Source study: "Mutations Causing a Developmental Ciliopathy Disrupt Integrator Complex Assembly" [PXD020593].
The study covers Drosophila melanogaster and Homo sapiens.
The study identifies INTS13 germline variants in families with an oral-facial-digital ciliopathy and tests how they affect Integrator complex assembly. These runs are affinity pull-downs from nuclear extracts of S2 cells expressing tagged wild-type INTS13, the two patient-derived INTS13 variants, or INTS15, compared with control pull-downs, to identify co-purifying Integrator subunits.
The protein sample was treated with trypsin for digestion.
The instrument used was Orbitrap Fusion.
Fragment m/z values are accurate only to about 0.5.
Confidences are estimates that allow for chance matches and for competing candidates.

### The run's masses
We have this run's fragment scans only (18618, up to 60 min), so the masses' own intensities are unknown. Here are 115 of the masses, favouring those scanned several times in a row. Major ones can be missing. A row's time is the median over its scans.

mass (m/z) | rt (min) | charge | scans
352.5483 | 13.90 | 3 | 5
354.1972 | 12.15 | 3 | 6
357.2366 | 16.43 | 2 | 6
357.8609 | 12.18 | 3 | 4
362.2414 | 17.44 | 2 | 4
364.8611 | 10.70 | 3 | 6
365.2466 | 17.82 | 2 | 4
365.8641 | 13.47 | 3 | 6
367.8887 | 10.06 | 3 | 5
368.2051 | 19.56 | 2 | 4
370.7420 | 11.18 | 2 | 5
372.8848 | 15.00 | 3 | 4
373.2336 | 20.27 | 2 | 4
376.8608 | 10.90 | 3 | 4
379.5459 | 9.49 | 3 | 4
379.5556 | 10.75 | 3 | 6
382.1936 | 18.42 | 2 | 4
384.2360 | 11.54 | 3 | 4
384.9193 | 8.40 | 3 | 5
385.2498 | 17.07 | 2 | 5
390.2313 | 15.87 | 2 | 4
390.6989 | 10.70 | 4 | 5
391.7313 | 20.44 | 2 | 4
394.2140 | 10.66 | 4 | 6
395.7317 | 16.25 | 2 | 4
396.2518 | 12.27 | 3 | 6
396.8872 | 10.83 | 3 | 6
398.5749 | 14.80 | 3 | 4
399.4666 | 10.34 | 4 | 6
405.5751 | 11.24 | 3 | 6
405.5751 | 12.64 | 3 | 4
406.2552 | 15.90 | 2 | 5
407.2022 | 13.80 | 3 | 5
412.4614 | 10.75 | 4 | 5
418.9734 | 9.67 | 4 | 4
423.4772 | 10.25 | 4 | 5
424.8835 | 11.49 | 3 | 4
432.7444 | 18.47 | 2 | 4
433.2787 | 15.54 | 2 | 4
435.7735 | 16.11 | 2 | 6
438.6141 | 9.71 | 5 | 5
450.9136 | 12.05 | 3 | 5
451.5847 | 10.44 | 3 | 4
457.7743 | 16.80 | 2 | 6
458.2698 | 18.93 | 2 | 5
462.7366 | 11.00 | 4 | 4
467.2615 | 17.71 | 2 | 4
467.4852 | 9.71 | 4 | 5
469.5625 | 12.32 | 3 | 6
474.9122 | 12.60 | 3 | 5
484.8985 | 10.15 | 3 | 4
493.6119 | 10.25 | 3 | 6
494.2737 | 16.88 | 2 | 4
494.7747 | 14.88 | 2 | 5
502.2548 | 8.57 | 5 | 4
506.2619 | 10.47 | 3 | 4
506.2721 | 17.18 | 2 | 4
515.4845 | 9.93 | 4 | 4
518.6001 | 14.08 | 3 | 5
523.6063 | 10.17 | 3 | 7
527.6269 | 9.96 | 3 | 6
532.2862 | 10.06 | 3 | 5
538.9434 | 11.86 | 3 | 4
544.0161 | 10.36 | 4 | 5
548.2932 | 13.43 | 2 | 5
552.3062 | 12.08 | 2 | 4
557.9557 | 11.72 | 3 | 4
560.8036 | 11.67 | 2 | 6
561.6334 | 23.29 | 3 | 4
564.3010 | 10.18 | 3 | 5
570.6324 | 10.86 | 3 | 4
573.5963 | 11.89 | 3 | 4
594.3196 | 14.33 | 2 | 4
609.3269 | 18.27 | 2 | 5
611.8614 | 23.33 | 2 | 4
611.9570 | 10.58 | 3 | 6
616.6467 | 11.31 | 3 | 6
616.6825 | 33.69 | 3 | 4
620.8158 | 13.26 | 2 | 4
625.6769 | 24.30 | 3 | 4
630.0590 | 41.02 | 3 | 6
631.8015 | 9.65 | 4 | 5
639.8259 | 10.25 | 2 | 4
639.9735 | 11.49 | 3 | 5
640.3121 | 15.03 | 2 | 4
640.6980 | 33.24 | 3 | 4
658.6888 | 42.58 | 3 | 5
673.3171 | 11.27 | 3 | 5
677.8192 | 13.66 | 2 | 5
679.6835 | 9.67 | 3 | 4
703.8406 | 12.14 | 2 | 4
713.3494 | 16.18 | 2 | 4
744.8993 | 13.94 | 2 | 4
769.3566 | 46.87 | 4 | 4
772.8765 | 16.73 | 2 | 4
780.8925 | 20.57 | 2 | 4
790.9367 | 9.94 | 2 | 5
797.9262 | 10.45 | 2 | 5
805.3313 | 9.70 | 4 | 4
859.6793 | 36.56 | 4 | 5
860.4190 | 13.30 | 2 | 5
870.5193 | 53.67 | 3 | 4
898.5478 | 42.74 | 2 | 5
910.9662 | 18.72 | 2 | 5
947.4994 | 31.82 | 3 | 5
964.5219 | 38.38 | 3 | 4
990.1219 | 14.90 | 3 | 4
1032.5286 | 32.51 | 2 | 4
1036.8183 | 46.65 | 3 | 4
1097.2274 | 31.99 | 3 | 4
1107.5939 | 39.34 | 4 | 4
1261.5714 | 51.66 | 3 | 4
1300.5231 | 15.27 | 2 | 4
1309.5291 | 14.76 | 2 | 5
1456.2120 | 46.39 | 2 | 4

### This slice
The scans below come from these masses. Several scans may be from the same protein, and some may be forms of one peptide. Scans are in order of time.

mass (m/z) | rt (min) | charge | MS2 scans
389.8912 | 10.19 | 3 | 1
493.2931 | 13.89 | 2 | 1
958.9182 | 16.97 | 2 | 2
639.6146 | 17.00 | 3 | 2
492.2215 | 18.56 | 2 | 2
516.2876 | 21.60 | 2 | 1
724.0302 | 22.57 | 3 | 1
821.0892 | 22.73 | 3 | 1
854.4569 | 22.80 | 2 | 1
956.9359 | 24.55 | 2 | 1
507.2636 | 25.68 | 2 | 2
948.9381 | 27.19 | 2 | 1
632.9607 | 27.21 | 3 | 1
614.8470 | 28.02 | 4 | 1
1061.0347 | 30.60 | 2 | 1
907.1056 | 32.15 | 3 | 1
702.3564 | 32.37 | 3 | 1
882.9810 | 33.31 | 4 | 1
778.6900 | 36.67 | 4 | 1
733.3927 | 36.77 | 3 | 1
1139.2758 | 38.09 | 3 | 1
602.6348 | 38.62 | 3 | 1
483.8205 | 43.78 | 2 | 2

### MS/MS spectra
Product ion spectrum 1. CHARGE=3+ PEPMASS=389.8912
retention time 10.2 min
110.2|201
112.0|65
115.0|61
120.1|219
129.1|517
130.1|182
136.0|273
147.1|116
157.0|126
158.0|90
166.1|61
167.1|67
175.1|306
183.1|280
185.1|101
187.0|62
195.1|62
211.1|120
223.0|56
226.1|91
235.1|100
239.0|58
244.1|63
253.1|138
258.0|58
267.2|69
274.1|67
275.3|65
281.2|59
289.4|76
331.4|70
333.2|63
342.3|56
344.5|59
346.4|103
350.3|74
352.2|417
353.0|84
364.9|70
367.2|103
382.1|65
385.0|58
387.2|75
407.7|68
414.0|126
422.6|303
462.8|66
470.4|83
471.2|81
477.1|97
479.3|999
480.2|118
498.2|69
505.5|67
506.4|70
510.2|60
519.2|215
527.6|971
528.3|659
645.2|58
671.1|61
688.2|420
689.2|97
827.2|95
Fragment assignments:
  157.0 y1-H2O
  175.1 y1
  183.1 a2
  211.1 b2
  346.4 b6++
  352.2 y9+++
  422.6 y7++
  470.4 y8-H2O++
  477.1 y4
  479.3 y8++
  527.6 y9++
  688.2 y6
  689.2 y6 13C
Interpretation: IPIRPNSTNR (firm, 99%)

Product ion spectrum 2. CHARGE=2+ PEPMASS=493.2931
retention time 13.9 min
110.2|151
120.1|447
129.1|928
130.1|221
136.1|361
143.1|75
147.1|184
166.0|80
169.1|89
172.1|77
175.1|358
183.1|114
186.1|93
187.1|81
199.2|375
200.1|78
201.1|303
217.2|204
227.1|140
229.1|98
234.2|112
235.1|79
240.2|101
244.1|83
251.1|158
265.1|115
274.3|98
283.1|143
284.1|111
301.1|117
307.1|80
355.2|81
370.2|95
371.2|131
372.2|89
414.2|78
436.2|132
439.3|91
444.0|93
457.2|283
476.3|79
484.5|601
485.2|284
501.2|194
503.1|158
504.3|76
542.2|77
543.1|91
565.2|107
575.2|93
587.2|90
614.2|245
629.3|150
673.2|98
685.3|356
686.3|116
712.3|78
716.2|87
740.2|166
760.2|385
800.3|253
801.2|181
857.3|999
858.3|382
Fragment assignments:
  169.1 b2-NH3
  175.1 y1
  186.1 b2
  251.1 y4++
  274.3 y2
  283.1 b3-H2O
  301.1 b3
  484.5 p-H2O++
  485.2 b5
  501.2 y4
  614.2 y5
  685.3 y6
  686.3 y6 13C
  712.3 b7
  800.3 y7
  857.3 y8
  858.3 y8 13C
Interpretation: KGDALNLVR (firm, 99%)

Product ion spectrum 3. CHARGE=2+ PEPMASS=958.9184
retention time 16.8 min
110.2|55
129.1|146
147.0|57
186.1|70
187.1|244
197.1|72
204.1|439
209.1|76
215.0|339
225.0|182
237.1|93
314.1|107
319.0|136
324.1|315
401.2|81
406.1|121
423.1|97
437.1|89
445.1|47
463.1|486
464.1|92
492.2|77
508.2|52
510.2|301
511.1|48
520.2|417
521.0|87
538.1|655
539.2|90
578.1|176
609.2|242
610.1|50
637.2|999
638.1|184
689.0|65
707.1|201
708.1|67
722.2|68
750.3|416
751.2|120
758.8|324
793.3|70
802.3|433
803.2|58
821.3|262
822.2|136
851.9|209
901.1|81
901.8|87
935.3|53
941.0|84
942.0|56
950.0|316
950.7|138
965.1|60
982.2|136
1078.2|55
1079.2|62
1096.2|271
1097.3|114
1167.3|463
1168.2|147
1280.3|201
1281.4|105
Fragment assignments:
  147.0 y1
  186.1 y2-H2O
  187.1 a2 or y2-NH3
  197.1 b2-H2O
  204.1 y2
  215.0 b2
  314.1 b3
  319.0 y3
  401.2 b4
  406.1 y4
  445.1 y5-H2O
  463.1 y5
  464.1 y5 13C
  510.2 a5
  520.2 b5-H2O
  521.0 b5-H2O 13C
  538.1 b5
  539.2 b5 13C
  578.1 y6
  609.2 a6
  637.2 b6
  638.1 b6 13C
  689.0 y7-H2O
  707.1 y7
  708.1 y7 13C
  722.2 a7
  750.3 b7
  751.2 b7 13C
  758.8 y14++
  793.3 a8
  802.3 y15++
  821.3 b8
  822.2 y8
  851.9 y16++
  901.8 y17++
  935.3 b9
  950.0 p-H2O++
  965.1 y9-NH3
  982.2 y9
  1078.2 y10-H2O
  1079.2 y10-NH3
  1096.2 y10
  1097.3 y10 13C
  1167.3 y11
  1168.2 y11 13C
  1280.3 y12
  1281.4 y12 13C
Interpretation: DVVSHVIANC(cam)DEDGSDGK (firm, 99%)

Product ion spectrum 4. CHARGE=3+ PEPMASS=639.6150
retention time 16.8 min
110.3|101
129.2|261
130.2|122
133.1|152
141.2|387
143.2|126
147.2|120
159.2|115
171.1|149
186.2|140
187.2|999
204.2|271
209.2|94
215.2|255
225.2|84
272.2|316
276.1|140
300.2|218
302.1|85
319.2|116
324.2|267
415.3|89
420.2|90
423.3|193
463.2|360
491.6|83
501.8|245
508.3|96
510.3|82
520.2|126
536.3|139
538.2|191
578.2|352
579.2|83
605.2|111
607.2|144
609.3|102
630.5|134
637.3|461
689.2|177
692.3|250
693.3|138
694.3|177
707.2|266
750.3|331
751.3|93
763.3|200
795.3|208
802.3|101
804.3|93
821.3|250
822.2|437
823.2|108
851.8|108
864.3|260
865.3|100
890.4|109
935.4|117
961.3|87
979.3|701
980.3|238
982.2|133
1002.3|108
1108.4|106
Same neutral mass as scan 3, in a different charge state and at about the same time. Recurring here: scan 3's y2, y5, y6, y7, y8, y9, y15++ and y16++.
Fragment assignments:
  187.2 a2
  204.2 y2
  215.2 b2
  302.1 y3-NH3
  319.2 b6++ or y3
  463.2 y5
  491.6 y9++
  520.2 b5-H2O
  538.2 b5
  578.2 y6
  579.2 y6 13C
  609.3 a6
  637.3 b6
  689.2 y7-H2O
  707.2 y7
  750.3 b7
  751.3 b7 13C
  802.3 y15++
  804.3 y8-H2O
  821.3 b8
  822.2 y8
  823.2 y8 13C
  851.8 y16++
  935.4 b9
  982.2 y9
Interpretation: DVVSHVIANC(cam)DEDGSDGK (firm, 99%)

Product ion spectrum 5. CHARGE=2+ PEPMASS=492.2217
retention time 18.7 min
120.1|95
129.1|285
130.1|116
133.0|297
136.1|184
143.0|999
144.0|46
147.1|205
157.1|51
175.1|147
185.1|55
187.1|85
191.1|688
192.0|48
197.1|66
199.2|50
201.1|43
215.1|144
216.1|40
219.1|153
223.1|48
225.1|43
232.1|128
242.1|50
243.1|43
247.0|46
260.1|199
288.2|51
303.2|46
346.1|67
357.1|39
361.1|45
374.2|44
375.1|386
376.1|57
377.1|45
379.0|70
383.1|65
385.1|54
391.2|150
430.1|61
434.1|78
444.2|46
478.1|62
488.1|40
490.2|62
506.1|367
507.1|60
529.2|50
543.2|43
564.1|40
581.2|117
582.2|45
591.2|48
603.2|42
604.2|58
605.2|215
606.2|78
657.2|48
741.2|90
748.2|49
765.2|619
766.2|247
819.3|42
Fragment assignments:
  129.1 y1-H2O
  147.1 y1
  191.1 a2
  219.1 b2
  242.1 y2-H2O
  260.1 y2
  361.1 b3-H2O
  379.0 b3
  383.1 y6++
  391.2 y3
  478.1 b4
  488.1 y4-H2O
  506.1 y4
  507.1 y4 13C
  605.2 y5
  606.2 y5 13C
  765.2 y6
  766.2 y6 13C
  819.3 b7-H2O
Interpretation: SMC(cam)VDMLK (firm, 99%)

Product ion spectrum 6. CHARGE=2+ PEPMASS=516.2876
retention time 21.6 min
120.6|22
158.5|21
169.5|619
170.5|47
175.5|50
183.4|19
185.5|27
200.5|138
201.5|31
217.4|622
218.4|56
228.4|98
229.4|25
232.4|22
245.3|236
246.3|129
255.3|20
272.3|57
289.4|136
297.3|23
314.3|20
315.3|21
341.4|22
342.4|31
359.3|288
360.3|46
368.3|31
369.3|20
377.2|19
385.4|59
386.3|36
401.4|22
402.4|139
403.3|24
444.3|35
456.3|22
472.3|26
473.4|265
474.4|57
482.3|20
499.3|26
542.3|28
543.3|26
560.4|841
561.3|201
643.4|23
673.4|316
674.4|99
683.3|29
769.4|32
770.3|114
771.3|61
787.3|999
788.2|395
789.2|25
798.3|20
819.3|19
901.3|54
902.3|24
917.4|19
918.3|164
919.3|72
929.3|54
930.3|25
Fragment assignments:
  217.4 a2
  245.3 b2
  289.4 y3
  341.4 b3-H2O
  359.3 b3
  360.3 b3 13C
  402.4 y4
  403.3 y4 13C
  444.3 a4
  456.3 y5-NH3
  472.3 b4
  473.4 y5
  474.4 y5 13C
  560.4 y6
  561.3 y6 13C
  673.4 y7
  674.4 y7 13C
  769.4 y8-H2O
  787.3 y8
  788.2 y8 13C
  918.3 y9
  919.3 y9 13C
Interpretation: LMNLSALGGR (firm, 99%)

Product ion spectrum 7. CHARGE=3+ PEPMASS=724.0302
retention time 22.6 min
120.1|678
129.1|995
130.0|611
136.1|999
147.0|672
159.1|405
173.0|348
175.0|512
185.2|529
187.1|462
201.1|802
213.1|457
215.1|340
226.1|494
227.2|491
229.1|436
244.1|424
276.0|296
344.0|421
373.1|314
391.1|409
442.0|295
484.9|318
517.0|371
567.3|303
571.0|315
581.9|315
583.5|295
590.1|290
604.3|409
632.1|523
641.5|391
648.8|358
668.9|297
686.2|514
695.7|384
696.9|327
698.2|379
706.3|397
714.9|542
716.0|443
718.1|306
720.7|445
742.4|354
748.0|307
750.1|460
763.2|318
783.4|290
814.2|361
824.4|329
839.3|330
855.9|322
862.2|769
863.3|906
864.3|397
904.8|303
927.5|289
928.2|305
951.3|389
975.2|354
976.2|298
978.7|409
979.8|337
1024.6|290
Fragment assignments: nothing assigned
Interpretation: no peptide assigned

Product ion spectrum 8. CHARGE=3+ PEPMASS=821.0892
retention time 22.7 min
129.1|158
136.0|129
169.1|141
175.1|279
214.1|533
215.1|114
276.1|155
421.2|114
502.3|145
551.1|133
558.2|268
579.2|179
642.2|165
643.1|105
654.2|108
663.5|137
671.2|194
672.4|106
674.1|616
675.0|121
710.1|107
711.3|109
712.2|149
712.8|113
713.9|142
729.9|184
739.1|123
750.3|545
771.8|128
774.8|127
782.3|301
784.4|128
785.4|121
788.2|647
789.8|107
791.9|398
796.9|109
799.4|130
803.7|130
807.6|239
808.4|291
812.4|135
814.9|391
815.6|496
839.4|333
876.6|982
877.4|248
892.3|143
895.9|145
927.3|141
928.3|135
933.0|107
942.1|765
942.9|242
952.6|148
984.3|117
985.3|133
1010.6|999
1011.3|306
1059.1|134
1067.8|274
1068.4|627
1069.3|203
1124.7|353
Fragment assignments:
  175.1 y1
  214.1 b2
  421.2 y3
  502.3 b8++
  558.2 y4
  579.2 b5
  654.2 y5-NH3
  671.2 y5
  672.4 y5 13C
  674.1 y16+++
  710.1 b6
  729.9 y12++
  750.3 y18+++
  774.8 b13++
  784.4 y6
  788.2 y19+++
  814.9 p-H2O+++
  839.4 b14++
  876.6 y14++
  895.9 b15++
  942.1 y15++
  952.6 b16++
  984.3 y8
  1010.6 y16++
  1068.4 y17++
  1124.7 y18++
Interpretation: VNIDHMHRPFTEAEILHVFR (firm, 99%)

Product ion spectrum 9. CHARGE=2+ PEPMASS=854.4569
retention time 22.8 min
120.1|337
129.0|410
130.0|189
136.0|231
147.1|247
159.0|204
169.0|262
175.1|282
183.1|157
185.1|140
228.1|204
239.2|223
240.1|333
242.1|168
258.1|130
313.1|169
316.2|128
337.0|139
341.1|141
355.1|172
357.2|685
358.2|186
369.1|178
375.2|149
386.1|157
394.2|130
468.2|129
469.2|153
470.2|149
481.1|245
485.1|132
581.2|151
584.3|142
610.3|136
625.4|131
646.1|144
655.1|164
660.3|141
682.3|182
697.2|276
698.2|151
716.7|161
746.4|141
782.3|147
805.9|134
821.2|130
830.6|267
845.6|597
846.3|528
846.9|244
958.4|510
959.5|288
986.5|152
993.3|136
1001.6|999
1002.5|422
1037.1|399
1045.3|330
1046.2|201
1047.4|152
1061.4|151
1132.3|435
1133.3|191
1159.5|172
Fragment assignments:
  120.1 F immonium
  129.0 y1-H2O
  136.0 Y immonium
  147.1 y1
  239.2 b2-H2O
  240.1 b2-NH3
  242.1 y2-H2O
  357.2 y3
  369.1 b3-NH3
  386.1 b3
  584.3 y6
  697.2 y7
  698.2 y7 13C
  845.6 p-H2O++
  958.4 y9
  959.5 y9 13C
  993.3 b8-H2O
  1159.5 y11
Interpretation: QKEYSNNFLGGLPLK (firm, 99%)

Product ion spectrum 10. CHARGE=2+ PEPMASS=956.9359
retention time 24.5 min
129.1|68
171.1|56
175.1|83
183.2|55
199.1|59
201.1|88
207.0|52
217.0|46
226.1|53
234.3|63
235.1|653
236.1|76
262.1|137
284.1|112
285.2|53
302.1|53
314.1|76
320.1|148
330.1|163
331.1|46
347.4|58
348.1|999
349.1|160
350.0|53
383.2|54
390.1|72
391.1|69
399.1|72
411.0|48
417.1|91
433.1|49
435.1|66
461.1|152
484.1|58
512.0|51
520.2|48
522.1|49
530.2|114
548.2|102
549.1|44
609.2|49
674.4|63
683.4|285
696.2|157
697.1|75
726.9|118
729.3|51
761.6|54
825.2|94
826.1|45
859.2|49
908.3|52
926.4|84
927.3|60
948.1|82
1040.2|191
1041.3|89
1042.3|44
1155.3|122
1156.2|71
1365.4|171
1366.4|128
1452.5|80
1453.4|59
Fragment assignments:
  175.1 y1
  207.0 a2
  217.0 b2-H2O
  235.1 b2
  262.1 y2
  320.1 a3
  330.1 b3-H2O
  348.1 b3
  391.1 y3
  433.1 a4
  461.1 b4
  520.2 a5
  522.1 y4
  530.2 b5-H2O
  548.2 b5
  549.1 b5 13C
  609.2 y5
  683.4 y12++
  696.2 y6
  697.1 y6 13C
  726.9 y13++
  825.2 y7
  826.1 y7 13C
  908.3 y8-H2O
  926.4 y8
  927.3 y8 13C
  948.1 p-H2O++
  1040.2 y9
  1041.3 y9 13C
  1155.3 y10
  1156.2 y10 13C
  1365.4 y12
  1366.4 y12 13C
  1452.5 y13
  1453.4 y13 13C
Interpretation: M(ox)SLLSPLDNTESSMESR (firm, 99%)

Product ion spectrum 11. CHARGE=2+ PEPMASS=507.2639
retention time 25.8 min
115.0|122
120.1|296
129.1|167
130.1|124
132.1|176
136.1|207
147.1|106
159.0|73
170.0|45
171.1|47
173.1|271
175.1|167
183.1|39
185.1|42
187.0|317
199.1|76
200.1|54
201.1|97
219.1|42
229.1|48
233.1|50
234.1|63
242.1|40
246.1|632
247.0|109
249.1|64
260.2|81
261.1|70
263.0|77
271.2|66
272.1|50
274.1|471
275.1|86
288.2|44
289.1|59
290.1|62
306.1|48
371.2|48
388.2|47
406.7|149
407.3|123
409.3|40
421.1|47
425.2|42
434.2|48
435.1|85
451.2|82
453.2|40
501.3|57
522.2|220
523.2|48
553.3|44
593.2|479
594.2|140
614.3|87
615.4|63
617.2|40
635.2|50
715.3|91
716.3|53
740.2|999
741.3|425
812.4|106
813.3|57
Fragment assignments:
  120.1 F immonium
  136.1 Y immonium
  159.0 W immonium
  175.1 y1
  246.1 a2
  271.2 y2-NH3
  274.1 b2
  288.2 y2
  421.1 b3
  434.2 y3-NH3
  451.2 y3
  522.2 y4
  523.2 y4 13C
  593.2 y5
  594.2 y5 13C
  740.2 y6
  741.3 y6 13C
Interpretation: SWFAAYIR (firm, 99%)

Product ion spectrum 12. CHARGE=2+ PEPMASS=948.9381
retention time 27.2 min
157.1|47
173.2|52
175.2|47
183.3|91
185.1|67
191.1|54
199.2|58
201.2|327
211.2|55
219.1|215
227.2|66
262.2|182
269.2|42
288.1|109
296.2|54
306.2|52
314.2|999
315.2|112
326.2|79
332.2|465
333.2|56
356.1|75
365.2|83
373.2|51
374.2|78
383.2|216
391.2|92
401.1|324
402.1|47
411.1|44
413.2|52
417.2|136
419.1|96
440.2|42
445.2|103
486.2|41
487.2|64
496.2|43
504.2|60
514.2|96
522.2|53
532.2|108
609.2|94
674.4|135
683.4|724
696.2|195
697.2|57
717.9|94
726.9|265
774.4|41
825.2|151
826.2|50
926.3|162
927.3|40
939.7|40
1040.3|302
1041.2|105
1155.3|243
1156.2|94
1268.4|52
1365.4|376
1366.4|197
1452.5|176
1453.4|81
Against scan 10, this peptide measures about 16.00 Da lighter. The peaks in common include scan 10's y7, y8, y9, y10, y12, y12++, y13 and y13++. Shifted by that mass: scan 10's b2 to 219.1, b3 to 332.2, b4 to 445.2, b5 to 532.2.
Fragment assignments:
  157.1 y1-H2O
  175.2 y1
  191.1 a2
  201.2 b2-H2O
  219.1 b2
  262.2 y2
  314.2 b3-H2O
  332.2 b3
  373.2 y3-H2O
  374.2 y3-NH3
  391.2 y3
  417.2 a4
  445.2 b4
  514.2 b5-H2O
  522.2 y4
  532.2 b5
  609.2 y5
  674.4 y12-H2O++
  683.4 y12++
  696.2 y6
  697.2 y6 13C
  717.9 y13-H2O++
  726.9 y13++
  774.4 y14-H2O++
  825.2 y7
  826.2 y7 13C
  926.3 y8
  927.3 y8 13C
  1040.3 y9
  1041.2 y9 13C
  1155.3 y10
  1156.2 y10 13C
  1268.4 y11
  1365.4 y12
  1366.4 y12 13C
  1452.5 y13
  1453.4 y13 13C
Interpretation: MSLLSPLDNTESSMESR (firm, 99%)

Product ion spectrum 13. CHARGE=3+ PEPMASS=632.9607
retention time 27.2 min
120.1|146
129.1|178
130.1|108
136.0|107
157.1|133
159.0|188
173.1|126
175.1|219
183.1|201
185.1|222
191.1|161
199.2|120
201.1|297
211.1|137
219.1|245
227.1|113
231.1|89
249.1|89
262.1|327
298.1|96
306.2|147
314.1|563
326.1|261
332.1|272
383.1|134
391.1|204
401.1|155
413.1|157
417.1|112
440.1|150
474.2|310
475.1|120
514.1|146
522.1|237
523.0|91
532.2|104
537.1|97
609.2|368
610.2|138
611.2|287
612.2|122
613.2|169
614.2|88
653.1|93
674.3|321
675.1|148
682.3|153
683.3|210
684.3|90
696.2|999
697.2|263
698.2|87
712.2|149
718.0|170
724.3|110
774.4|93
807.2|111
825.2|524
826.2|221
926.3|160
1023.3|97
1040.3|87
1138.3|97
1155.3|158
Same neutral mass as scan 12, at another charge and at about the same time. Shared peaks include scan 12's y4, y5, y6, y7, y8, y9, y10 and y12++.
Fragment assignments:
  175.1 y1
  219.1 b2
  262.1 y2
  314.1 b3-H2O
  332.1 b3
  391.1 y3
  413.1 y7++
  417.1 a4
  522.1 y4
  523.0 y4 13C
  532.2 b5
  537.1 b10++
  609.2 y5
  610.2 y5 13C
  611.2 b6-H2O
  612.2 b6-H2O 13C
  674.3 y12-H2O++
  683.3 y12++
  696.2 y6
  697.2 y6 13C
  807.2 y7-H2O
  825.2 y7
  826.2 y7 13C
  926.3 y8
  1040.3 y9
  1155.3 y10
Interpretation: MSLLSPLDNTESSMESR (firm, 99%)

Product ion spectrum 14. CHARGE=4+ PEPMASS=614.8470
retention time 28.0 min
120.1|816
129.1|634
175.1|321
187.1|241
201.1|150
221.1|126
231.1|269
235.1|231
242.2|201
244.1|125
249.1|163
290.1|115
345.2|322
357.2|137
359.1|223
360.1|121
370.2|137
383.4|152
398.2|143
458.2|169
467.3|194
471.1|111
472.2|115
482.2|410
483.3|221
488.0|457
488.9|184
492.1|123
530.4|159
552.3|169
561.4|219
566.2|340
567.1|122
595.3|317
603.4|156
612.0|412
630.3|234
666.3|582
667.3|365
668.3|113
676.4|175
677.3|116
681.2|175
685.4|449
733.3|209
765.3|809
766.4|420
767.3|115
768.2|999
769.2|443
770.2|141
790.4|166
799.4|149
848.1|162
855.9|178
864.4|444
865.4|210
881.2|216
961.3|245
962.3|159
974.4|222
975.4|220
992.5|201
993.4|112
Fragment assignments:
  120.1 F immonium
  175.1 y1
  242.2 b2 or b4++
  345.2 y3
  370.2 b3
  383.4 y7++
  482.2 y4
  488.0 b8++
  561.4 y10++
  595.3 y5
  612.0 y11++
  630.3 b5
  666.3 y6
  685.4 y12++
  765.3 y7
  766.4 y7 13C
  799.4 y14++
  864.4 y8
  865.4 y8 13C
  974.4 b8
  992.5 y9
  993.4 y9 13C
Interpretation: IKQLFTQDLFTEQVVALHAVR (firm, 99%)

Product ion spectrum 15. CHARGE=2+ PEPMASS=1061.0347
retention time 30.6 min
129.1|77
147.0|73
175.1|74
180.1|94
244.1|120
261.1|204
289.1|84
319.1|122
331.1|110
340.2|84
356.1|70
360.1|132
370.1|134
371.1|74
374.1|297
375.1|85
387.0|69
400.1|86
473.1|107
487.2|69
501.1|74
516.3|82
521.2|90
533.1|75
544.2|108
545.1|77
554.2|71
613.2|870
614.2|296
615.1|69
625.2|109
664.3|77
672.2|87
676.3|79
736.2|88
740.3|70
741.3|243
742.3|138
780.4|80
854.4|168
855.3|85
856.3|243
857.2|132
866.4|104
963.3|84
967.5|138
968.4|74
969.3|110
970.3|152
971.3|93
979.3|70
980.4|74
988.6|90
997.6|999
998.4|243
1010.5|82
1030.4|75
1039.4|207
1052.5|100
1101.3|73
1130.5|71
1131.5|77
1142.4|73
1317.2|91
Fragment assignments:
  175.1 y1
  261.1 b2
  289.1 y2
  356.1 b3-H2O
  360.1 y3
  374.1 b3
  375.1 b3 13C
  473.1 y4
  487.2 b4
  544.2 y5
  672.2 y6
  741.3 y7-H2O
  742.3 y7-H2O 13C
  856.3 y8
  857.2 y8 13C
  970.3 y9
  971.3 y9 13C
  1101.3 y10
Interpretation: LM(ox)LLM(ox)GLSEMNPSQALANR (fair, 75%) or LM(ox)LLMGLSEM(ox)NPSQALANR (speculative, 15%)
Too few site-determining ions to place the modification firmly.

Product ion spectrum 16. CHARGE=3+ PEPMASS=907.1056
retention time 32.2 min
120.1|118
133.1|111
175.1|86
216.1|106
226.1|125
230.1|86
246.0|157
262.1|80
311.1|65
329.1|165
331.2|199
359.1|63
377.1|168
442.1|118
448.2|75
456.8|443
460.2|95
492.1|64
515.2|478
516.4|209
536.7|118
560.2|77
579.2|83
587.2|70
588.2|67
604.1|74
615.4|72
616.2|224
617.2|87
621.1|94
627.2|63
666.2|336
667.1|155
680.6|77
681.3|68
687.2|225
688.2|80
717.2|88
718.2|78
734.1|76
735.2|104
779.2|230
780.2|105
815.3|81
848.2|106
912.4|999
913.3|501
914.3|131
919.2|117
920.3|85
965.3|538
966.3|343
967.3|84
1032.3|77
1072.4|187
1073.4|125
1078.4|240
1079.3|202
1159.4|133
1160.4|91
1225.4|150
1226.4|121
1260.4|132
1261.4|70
Fragment assignments:
  175.1 y1
  262.1 b2
  311.1 b5++
  331.2 y3
  359.1 b3-H2O
  377.1 b3
  456.8 y9++
  460.2 b8++
  492.1 b4
  515.2 y5
  536.7 y10++
  560.2 b10++
  604.1 b5-NH3
  616.2 y6
  617.2 y6 13C
  621.1 b5
  681.3 b12++
  687.2 y7
  688.2 y7 13C
  717.2 b6-NH3
  734.1 b6
  815.3 y8
  848.2 b7
  912.4 y9
  913.3 y9 13C
  919.2 b8
  920.3 b8 13C
  1032.3 b9
  1072.4 y10
  1073.4 y10 13C
  1159.4 y11
  1160.4 y11 13C
  1260.4 y12
  1261.4 y12 13C
Interpretation: FNDDEINALSQLVTSC(cam)PQATPSGVR (firm, 99%)

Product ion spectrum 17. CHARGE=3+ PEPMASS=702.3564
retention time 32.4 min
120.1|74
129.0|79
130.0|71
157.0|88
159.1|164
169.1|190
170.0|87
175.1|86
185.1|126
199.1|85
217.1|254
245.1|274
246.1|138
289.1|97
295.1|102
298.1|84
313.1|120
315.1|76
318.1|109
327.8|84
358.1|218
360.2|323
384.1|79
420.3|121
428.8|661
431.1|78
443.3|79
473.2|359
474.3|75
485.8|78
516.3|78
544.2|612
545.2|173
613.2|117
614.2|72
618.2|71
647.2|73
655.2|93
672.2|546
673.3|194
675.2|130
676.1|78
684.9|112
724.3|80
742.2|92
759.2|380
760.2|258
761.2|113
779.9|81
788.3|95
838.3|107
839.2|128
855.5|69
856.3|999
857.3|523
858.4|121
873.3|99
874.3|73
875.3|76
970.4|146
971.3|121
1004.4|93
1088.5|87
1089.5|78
Fragment assignments:
  157.0 y1-H2O
  175.1 y1
  217.1 a2
  245.1 b2
  289.1 y2
  358.1 b3
  360.2 y3
  428.8 y8++
  443.3 a4
  473.2 y4
  474.3 y4 13C
  485.8 y9++
  544.2 y5
  545.2 y5 13C
  618.2 b5
  647.2 a6
  655.2 y6-NH3
  672.2 y6
  673.3 y6 13C
  675.2 b6
  759.2 y7
  788.3 b7
  838.3 y8-H2O
  856.3 y8
  857.3 y8 13C
  873.3 b16++
  875.3 b8
  970.4 y9
  1004.4 b9
Interpretation: LMLLM(ox)GLSEMNPSQALANR (firm, 99%)

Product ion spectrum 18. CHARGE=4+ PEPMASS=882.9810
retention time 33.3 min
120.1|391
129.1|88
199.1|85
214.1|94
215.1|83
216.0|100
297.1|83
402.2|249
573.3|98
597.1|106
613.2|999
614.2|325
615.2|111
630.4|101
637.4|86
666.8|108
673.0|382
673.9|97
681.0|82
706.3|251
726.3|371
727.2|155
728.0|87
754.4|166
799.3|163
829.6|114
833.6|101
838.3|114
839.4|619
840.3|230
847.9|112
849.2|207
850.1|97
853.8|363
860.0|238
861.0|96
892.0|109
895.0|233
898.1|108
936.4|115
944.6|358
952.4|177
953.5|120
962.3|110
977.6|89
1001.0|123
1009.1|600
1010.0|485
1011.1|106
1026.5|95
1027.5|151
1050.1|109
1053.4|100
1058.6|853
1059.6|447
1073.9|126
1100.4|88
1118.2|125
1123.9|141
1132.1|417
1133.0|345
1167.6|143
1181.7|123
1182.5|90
Fragment assignments:
  120.1 F immonium
  214.1 a2
  402.2 y4
  613.2 y6
  614.2 y6 13C
  673.0 b18+++
  681.0 b12++
  726.3 y7
  727.2 y7 13C
  754.4 b13++
  838.3 b15++
  839.4 y8
  840.3 y8 13C
  860.0 b23+++
  895.0 b16++
  944.6 b17++
  952.4 y9
  953.5 y9 13C
  1009.1 b18++
  1027.5 b9
  1053.4 y10
  1058.6 b19++
  1132.1 b20++
  1167.6 y11
  1181.7 b21++
Interpretation: QIC(cam)SSVRPVHPVM(ox)PALVEVFVNTLIIPNPTGK (firm, 99%)

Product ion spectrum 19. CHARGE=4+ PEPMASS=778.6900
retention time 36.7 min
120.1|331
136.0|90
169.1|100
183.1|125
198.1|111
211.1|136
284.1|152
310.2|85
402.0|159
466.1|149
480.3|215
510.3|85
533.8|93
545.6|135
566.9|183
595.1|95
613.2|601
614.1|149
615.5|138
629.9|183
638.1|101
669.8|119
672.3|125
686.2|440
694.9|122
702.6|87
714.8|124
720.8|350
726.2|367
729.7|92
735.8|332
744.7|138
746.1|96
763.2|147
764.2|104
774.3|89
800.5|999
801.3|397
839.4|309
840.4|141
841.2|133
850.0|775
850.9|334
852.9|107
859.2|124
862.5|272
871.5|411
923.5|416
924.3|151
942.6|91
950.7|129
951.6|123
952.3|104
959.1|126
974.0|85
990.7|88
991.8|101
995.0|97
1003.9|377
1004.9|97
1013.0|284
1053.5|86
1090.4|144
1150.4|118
Relative to scan 18, the neutral mass is about 417.16 Da lighter. The peaks in common include scan 18's y4, y6, y7, y8 and y10. Moved by the same mass, divided by the ion's charge: scan 18's b13++ to 545.6 (b10++ here), b15++ to 629.9 (b12++ here), b16++ to 686.2 (b13++ here), b17++ to 735.8 (b14++ here), b18++ to 800.5 (b15++ here).
Fragment assignments:
  120.1 F immonium
  402.0 y4
  480.3 b9++
  545.6 b10++
  613.2 y6
  614.1 y6 13C
  629.9 b12++
  686.2 b13++
  720.8 b20+++
  726.2 y7
  735.8 b14++
  763.2 b7
  774.3 p-H2O++++
  800.5 b15++
  839.4 y8
  840.4 y8 13C
  850.0 b16++
  923.5 b17++
  1053.5 y10
  1090.4 b10
Interpretation: SSVRPVHPVMPALVEVFVNTLIIPNPTGK (firm, 99%)

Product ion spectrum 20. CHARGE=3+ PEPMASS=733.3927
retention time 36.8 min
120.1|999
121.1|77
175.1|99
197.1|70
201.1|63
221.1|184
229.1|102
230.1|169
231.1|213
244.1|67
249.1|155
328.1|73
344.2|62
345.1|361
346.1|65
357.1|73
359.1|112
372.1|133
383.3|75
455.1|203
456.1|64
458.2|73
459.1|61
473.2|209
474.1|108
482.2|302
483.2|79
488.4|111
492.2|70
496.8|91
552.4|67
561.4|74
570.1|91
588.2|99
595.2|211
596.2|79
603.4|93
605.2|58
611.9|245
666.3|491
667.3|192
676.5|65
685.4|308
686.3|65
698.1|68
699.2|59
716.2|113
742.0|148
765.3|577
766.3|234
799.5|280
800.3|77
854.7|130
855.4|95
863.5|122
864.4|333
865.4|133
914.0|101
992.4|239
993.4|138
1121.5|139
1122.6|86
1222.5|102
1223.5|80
Relative to scan 14, the neutral mass is about 258.20 Da lighter. The peaks in common include scan 14's y7, y7++, y8, y9, y10++, y11++, y12++ and y14++. Moved by the same mass: that scan's b5 to 372.1 (b3 here), b8 to 716.2 (b6 here).
Fragment assignments:
  120.1 F immonium
  175.1 y1
  197.1 a2
  328.1 y3-NH3
  344.2 a3
  345.1 y3
  372.1 b3
  383.3 y7++
  455.1 b4-H2O
  473.2 b4
  482.2 y4
  483.2 y4 13C
  496.8 y9++
  552.4 y10-H2O++
  561.4 y10++
  595.2 y5
  596.2 y5 13C
  611.9 y11++
  666.3 y6
  667.3 y6 13C
  676.5 y12-H2O++
  685.4 y12++
  698.1 b6-H2O
  716.2 b6
  742.0 y13++
  765.3 y7
  766.3 y7 13C
  799.5 y14++
  863.5 y15++
  864.4 y8
  865.4 y8 13C
  914.0 y16++
  992.4 y9
  993.4 y9 13C
  1121.5 y10
  1122.6 y10 13C
  1222.5 y11
  1223.5 y11 13C
Interpretation: (pyro)-QLFTQDLFTEQVVALHAVR (firm, 99%)

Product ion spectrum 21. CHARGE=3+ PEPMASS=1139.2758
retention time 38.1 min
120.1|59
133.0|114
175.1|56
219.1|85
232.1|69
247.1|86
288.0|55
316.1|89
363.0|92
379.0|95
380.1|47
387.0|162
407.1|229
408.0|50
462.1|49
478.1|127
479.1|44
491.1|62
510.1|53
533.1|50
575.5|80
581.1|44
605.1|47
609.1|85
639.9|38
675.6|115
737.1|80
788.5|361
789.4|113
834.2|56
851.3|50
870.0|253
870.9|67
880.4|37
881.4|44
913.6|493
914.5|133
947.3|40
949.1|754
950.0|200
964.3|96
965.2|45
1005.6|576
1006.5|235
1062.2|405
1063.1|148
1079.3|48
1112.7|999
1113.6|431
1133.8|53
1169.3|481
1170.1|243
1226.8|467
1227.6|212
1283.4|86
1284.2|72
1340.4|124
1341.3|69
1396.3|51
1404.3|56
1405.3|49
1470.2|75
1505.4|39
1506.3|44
Fragment assignments:
  120.1 F immonium
  175.1 y1
  219.1 a2
  247.1 b2
  379.0 a3
  387.0 y3
  407.1 b3
  408.0 b3 13C
  478.1 b4
  479.1 b4 13C
  575.5 y10++
  581.1 a5
  609.1 b5
  639.9 y11++
  675.6 y12++
  737.1 b6
  788.5 y14++
  834.2 b7-NH3
  851.3 b7
  870.0 y15++
  880.4 y8
  913.6 y16++
  947.3 b8-NH3
  949.1 y17++
  964.3 b8
  965.2 b8 13C
  1005.6 y18++
  1062.2 y19++
  1079.3 b9
  1112.7 y20++
  1169.3 y21++
  1226.8 y22++
  1283.4 y23++
  1340.4 y24++
  1404.3 y25++
  1505.4 y27++
  1506.3 b27-H2O++
Interpretation: VFC(cam)AMQNLDITLLASYPEAEIRPVLPSLVR (firm, 99%)

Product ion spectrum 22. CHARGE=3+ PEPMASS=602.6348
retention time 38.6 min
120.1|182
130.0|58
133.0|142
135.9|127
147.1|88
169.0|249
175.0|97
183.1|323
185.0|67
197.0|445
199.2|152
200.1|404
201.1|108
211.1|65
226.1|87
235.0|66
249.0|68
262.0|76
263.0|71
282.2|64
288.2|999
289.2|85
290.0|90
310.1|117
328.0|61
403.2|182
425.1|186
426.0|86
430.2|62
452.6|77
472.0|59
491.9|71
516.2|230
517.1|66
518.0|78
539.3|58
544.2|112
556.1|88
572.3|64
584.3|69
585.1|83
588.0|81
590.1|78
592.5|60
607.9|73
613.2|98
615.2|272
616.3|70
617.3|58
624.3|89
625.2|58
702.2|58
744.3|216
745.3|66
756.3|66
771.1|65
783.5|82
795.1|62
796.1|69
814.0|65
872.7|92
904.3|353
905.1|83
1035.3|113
Fragment assignments:
  120.1 F immonium
  175.0 y1
  183.1 b2-NH3
  200.1 b2
  288.2 y2
  403.2 y3
  452.6 y7++
  516.2 y4
  517.1 y4 13C
  615.2 y5
  616.3 y5 13C
  624.3 b6
  702.2 b12++
  744.3 y6
  745.3 y6 13C
  904.3 y7
  905.1 y7 13C
  1035.3 y8
Interpretation: AQPVIDFMC(cam)EVLDIR (firm, 99%)

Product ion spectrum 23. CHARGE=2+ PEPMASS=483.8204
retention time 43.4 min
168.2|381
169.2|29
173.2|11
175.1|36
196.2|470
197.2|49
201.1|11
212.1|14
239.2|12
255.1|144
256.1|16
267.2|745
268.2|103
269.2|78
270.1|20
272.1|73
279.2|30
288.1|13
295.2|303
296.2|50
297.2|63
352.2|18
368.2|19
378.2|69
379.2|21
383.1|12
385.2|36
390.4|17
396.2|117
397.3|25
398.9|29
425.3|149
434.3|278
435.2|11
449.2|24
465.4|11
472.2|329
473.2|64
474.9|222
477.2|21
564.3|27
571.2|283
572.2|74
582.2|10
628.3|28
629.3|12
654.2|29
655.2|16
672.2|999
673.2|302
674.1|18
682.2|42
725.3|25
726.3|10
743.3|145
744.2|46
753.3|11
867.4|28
Fragment assignments: nothing assigned
Interpretation: none found

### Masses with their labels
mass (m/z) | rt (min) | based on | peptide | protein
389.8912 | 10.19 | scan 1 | IPIRPNSTNR | IntS2
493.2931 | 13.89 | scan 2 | KGDALNLVR | IntS2
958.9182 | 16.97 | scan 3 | DVVSHVIANC(cam)DEDGSDGK | IntS2
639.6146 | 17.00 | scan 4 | DVVSHVIANC(cam)DEDGSDGK | IntS2
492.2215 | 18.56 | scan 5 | SMC(cam)VDMLK | IntS2
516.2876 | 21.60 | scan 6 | LMNLSALGGR | IntS2
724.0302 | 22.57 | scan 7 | unknown | -
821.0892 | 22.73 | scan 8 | VNIDHMHRPFTEAEILHVFR | IntS2
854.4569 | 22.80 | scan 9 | QKEYSNNFLGGLPLK | IntS2
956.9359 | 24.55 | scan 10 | M(ox)SLLSPLDNTESSMESR | IntS2
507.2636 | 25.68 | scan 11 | SWFAAYIR | IntS2
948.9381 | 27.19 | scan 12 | MSLLSPLDNTESSMESR | IntS2
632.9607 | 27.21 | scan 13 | MSLLSPLDNTESSMESR | IntS2
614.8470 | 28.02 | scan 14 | IKQLFTQDLFTEQVVALHAVR | IntS2
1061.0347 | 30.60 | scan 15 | LM(ox)LLM(ox)GLSEMNPSQALANR (site uncertain) | IntS2
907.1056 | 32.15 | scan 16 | FNDDEINALSQLVTSC(cam)PQATPSGVR | IntS2
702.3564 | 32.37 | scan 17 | LMLLM(ox)GLSEMNPSQALANR | IntS2
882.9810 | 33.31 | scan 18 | QIC(cam)SSVRPVHPVM(ox)PALVEVFVNTLIIPNPTGK | IntS2
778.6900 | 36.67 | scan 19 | SSVRPVHPVMPALVEVFVNTLIIPNPTGK | IntS2
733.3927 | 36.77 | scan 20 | (pyro)-QLFTQDLFTEQVVALHAVR | IntS2
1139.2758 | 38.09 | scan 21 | VFC(cam)AMQNLDITLLASYPEAEIRPVLPSLVR | IntS2
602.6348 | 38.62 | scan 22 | AQPVIDFMC(cam)EVLDIR | AGO1
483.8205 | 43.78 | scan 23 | unknown | -

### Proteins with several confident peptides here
- Scans 1, 2, 3, 4, 5, 6, 8, 9, 10, 11, 12, 13, 14, 15, 16, 17, 18, 19, 20 and 21: 16 peptides of Integrator complex subunit 2 (IntS2, Q9VX31). These scans cover residues 12-58, 210-227, 230-256, 289-296, 302-310, 352-376, 456-486, 529-580, 627-636 and 638-652 of its 1105 residues.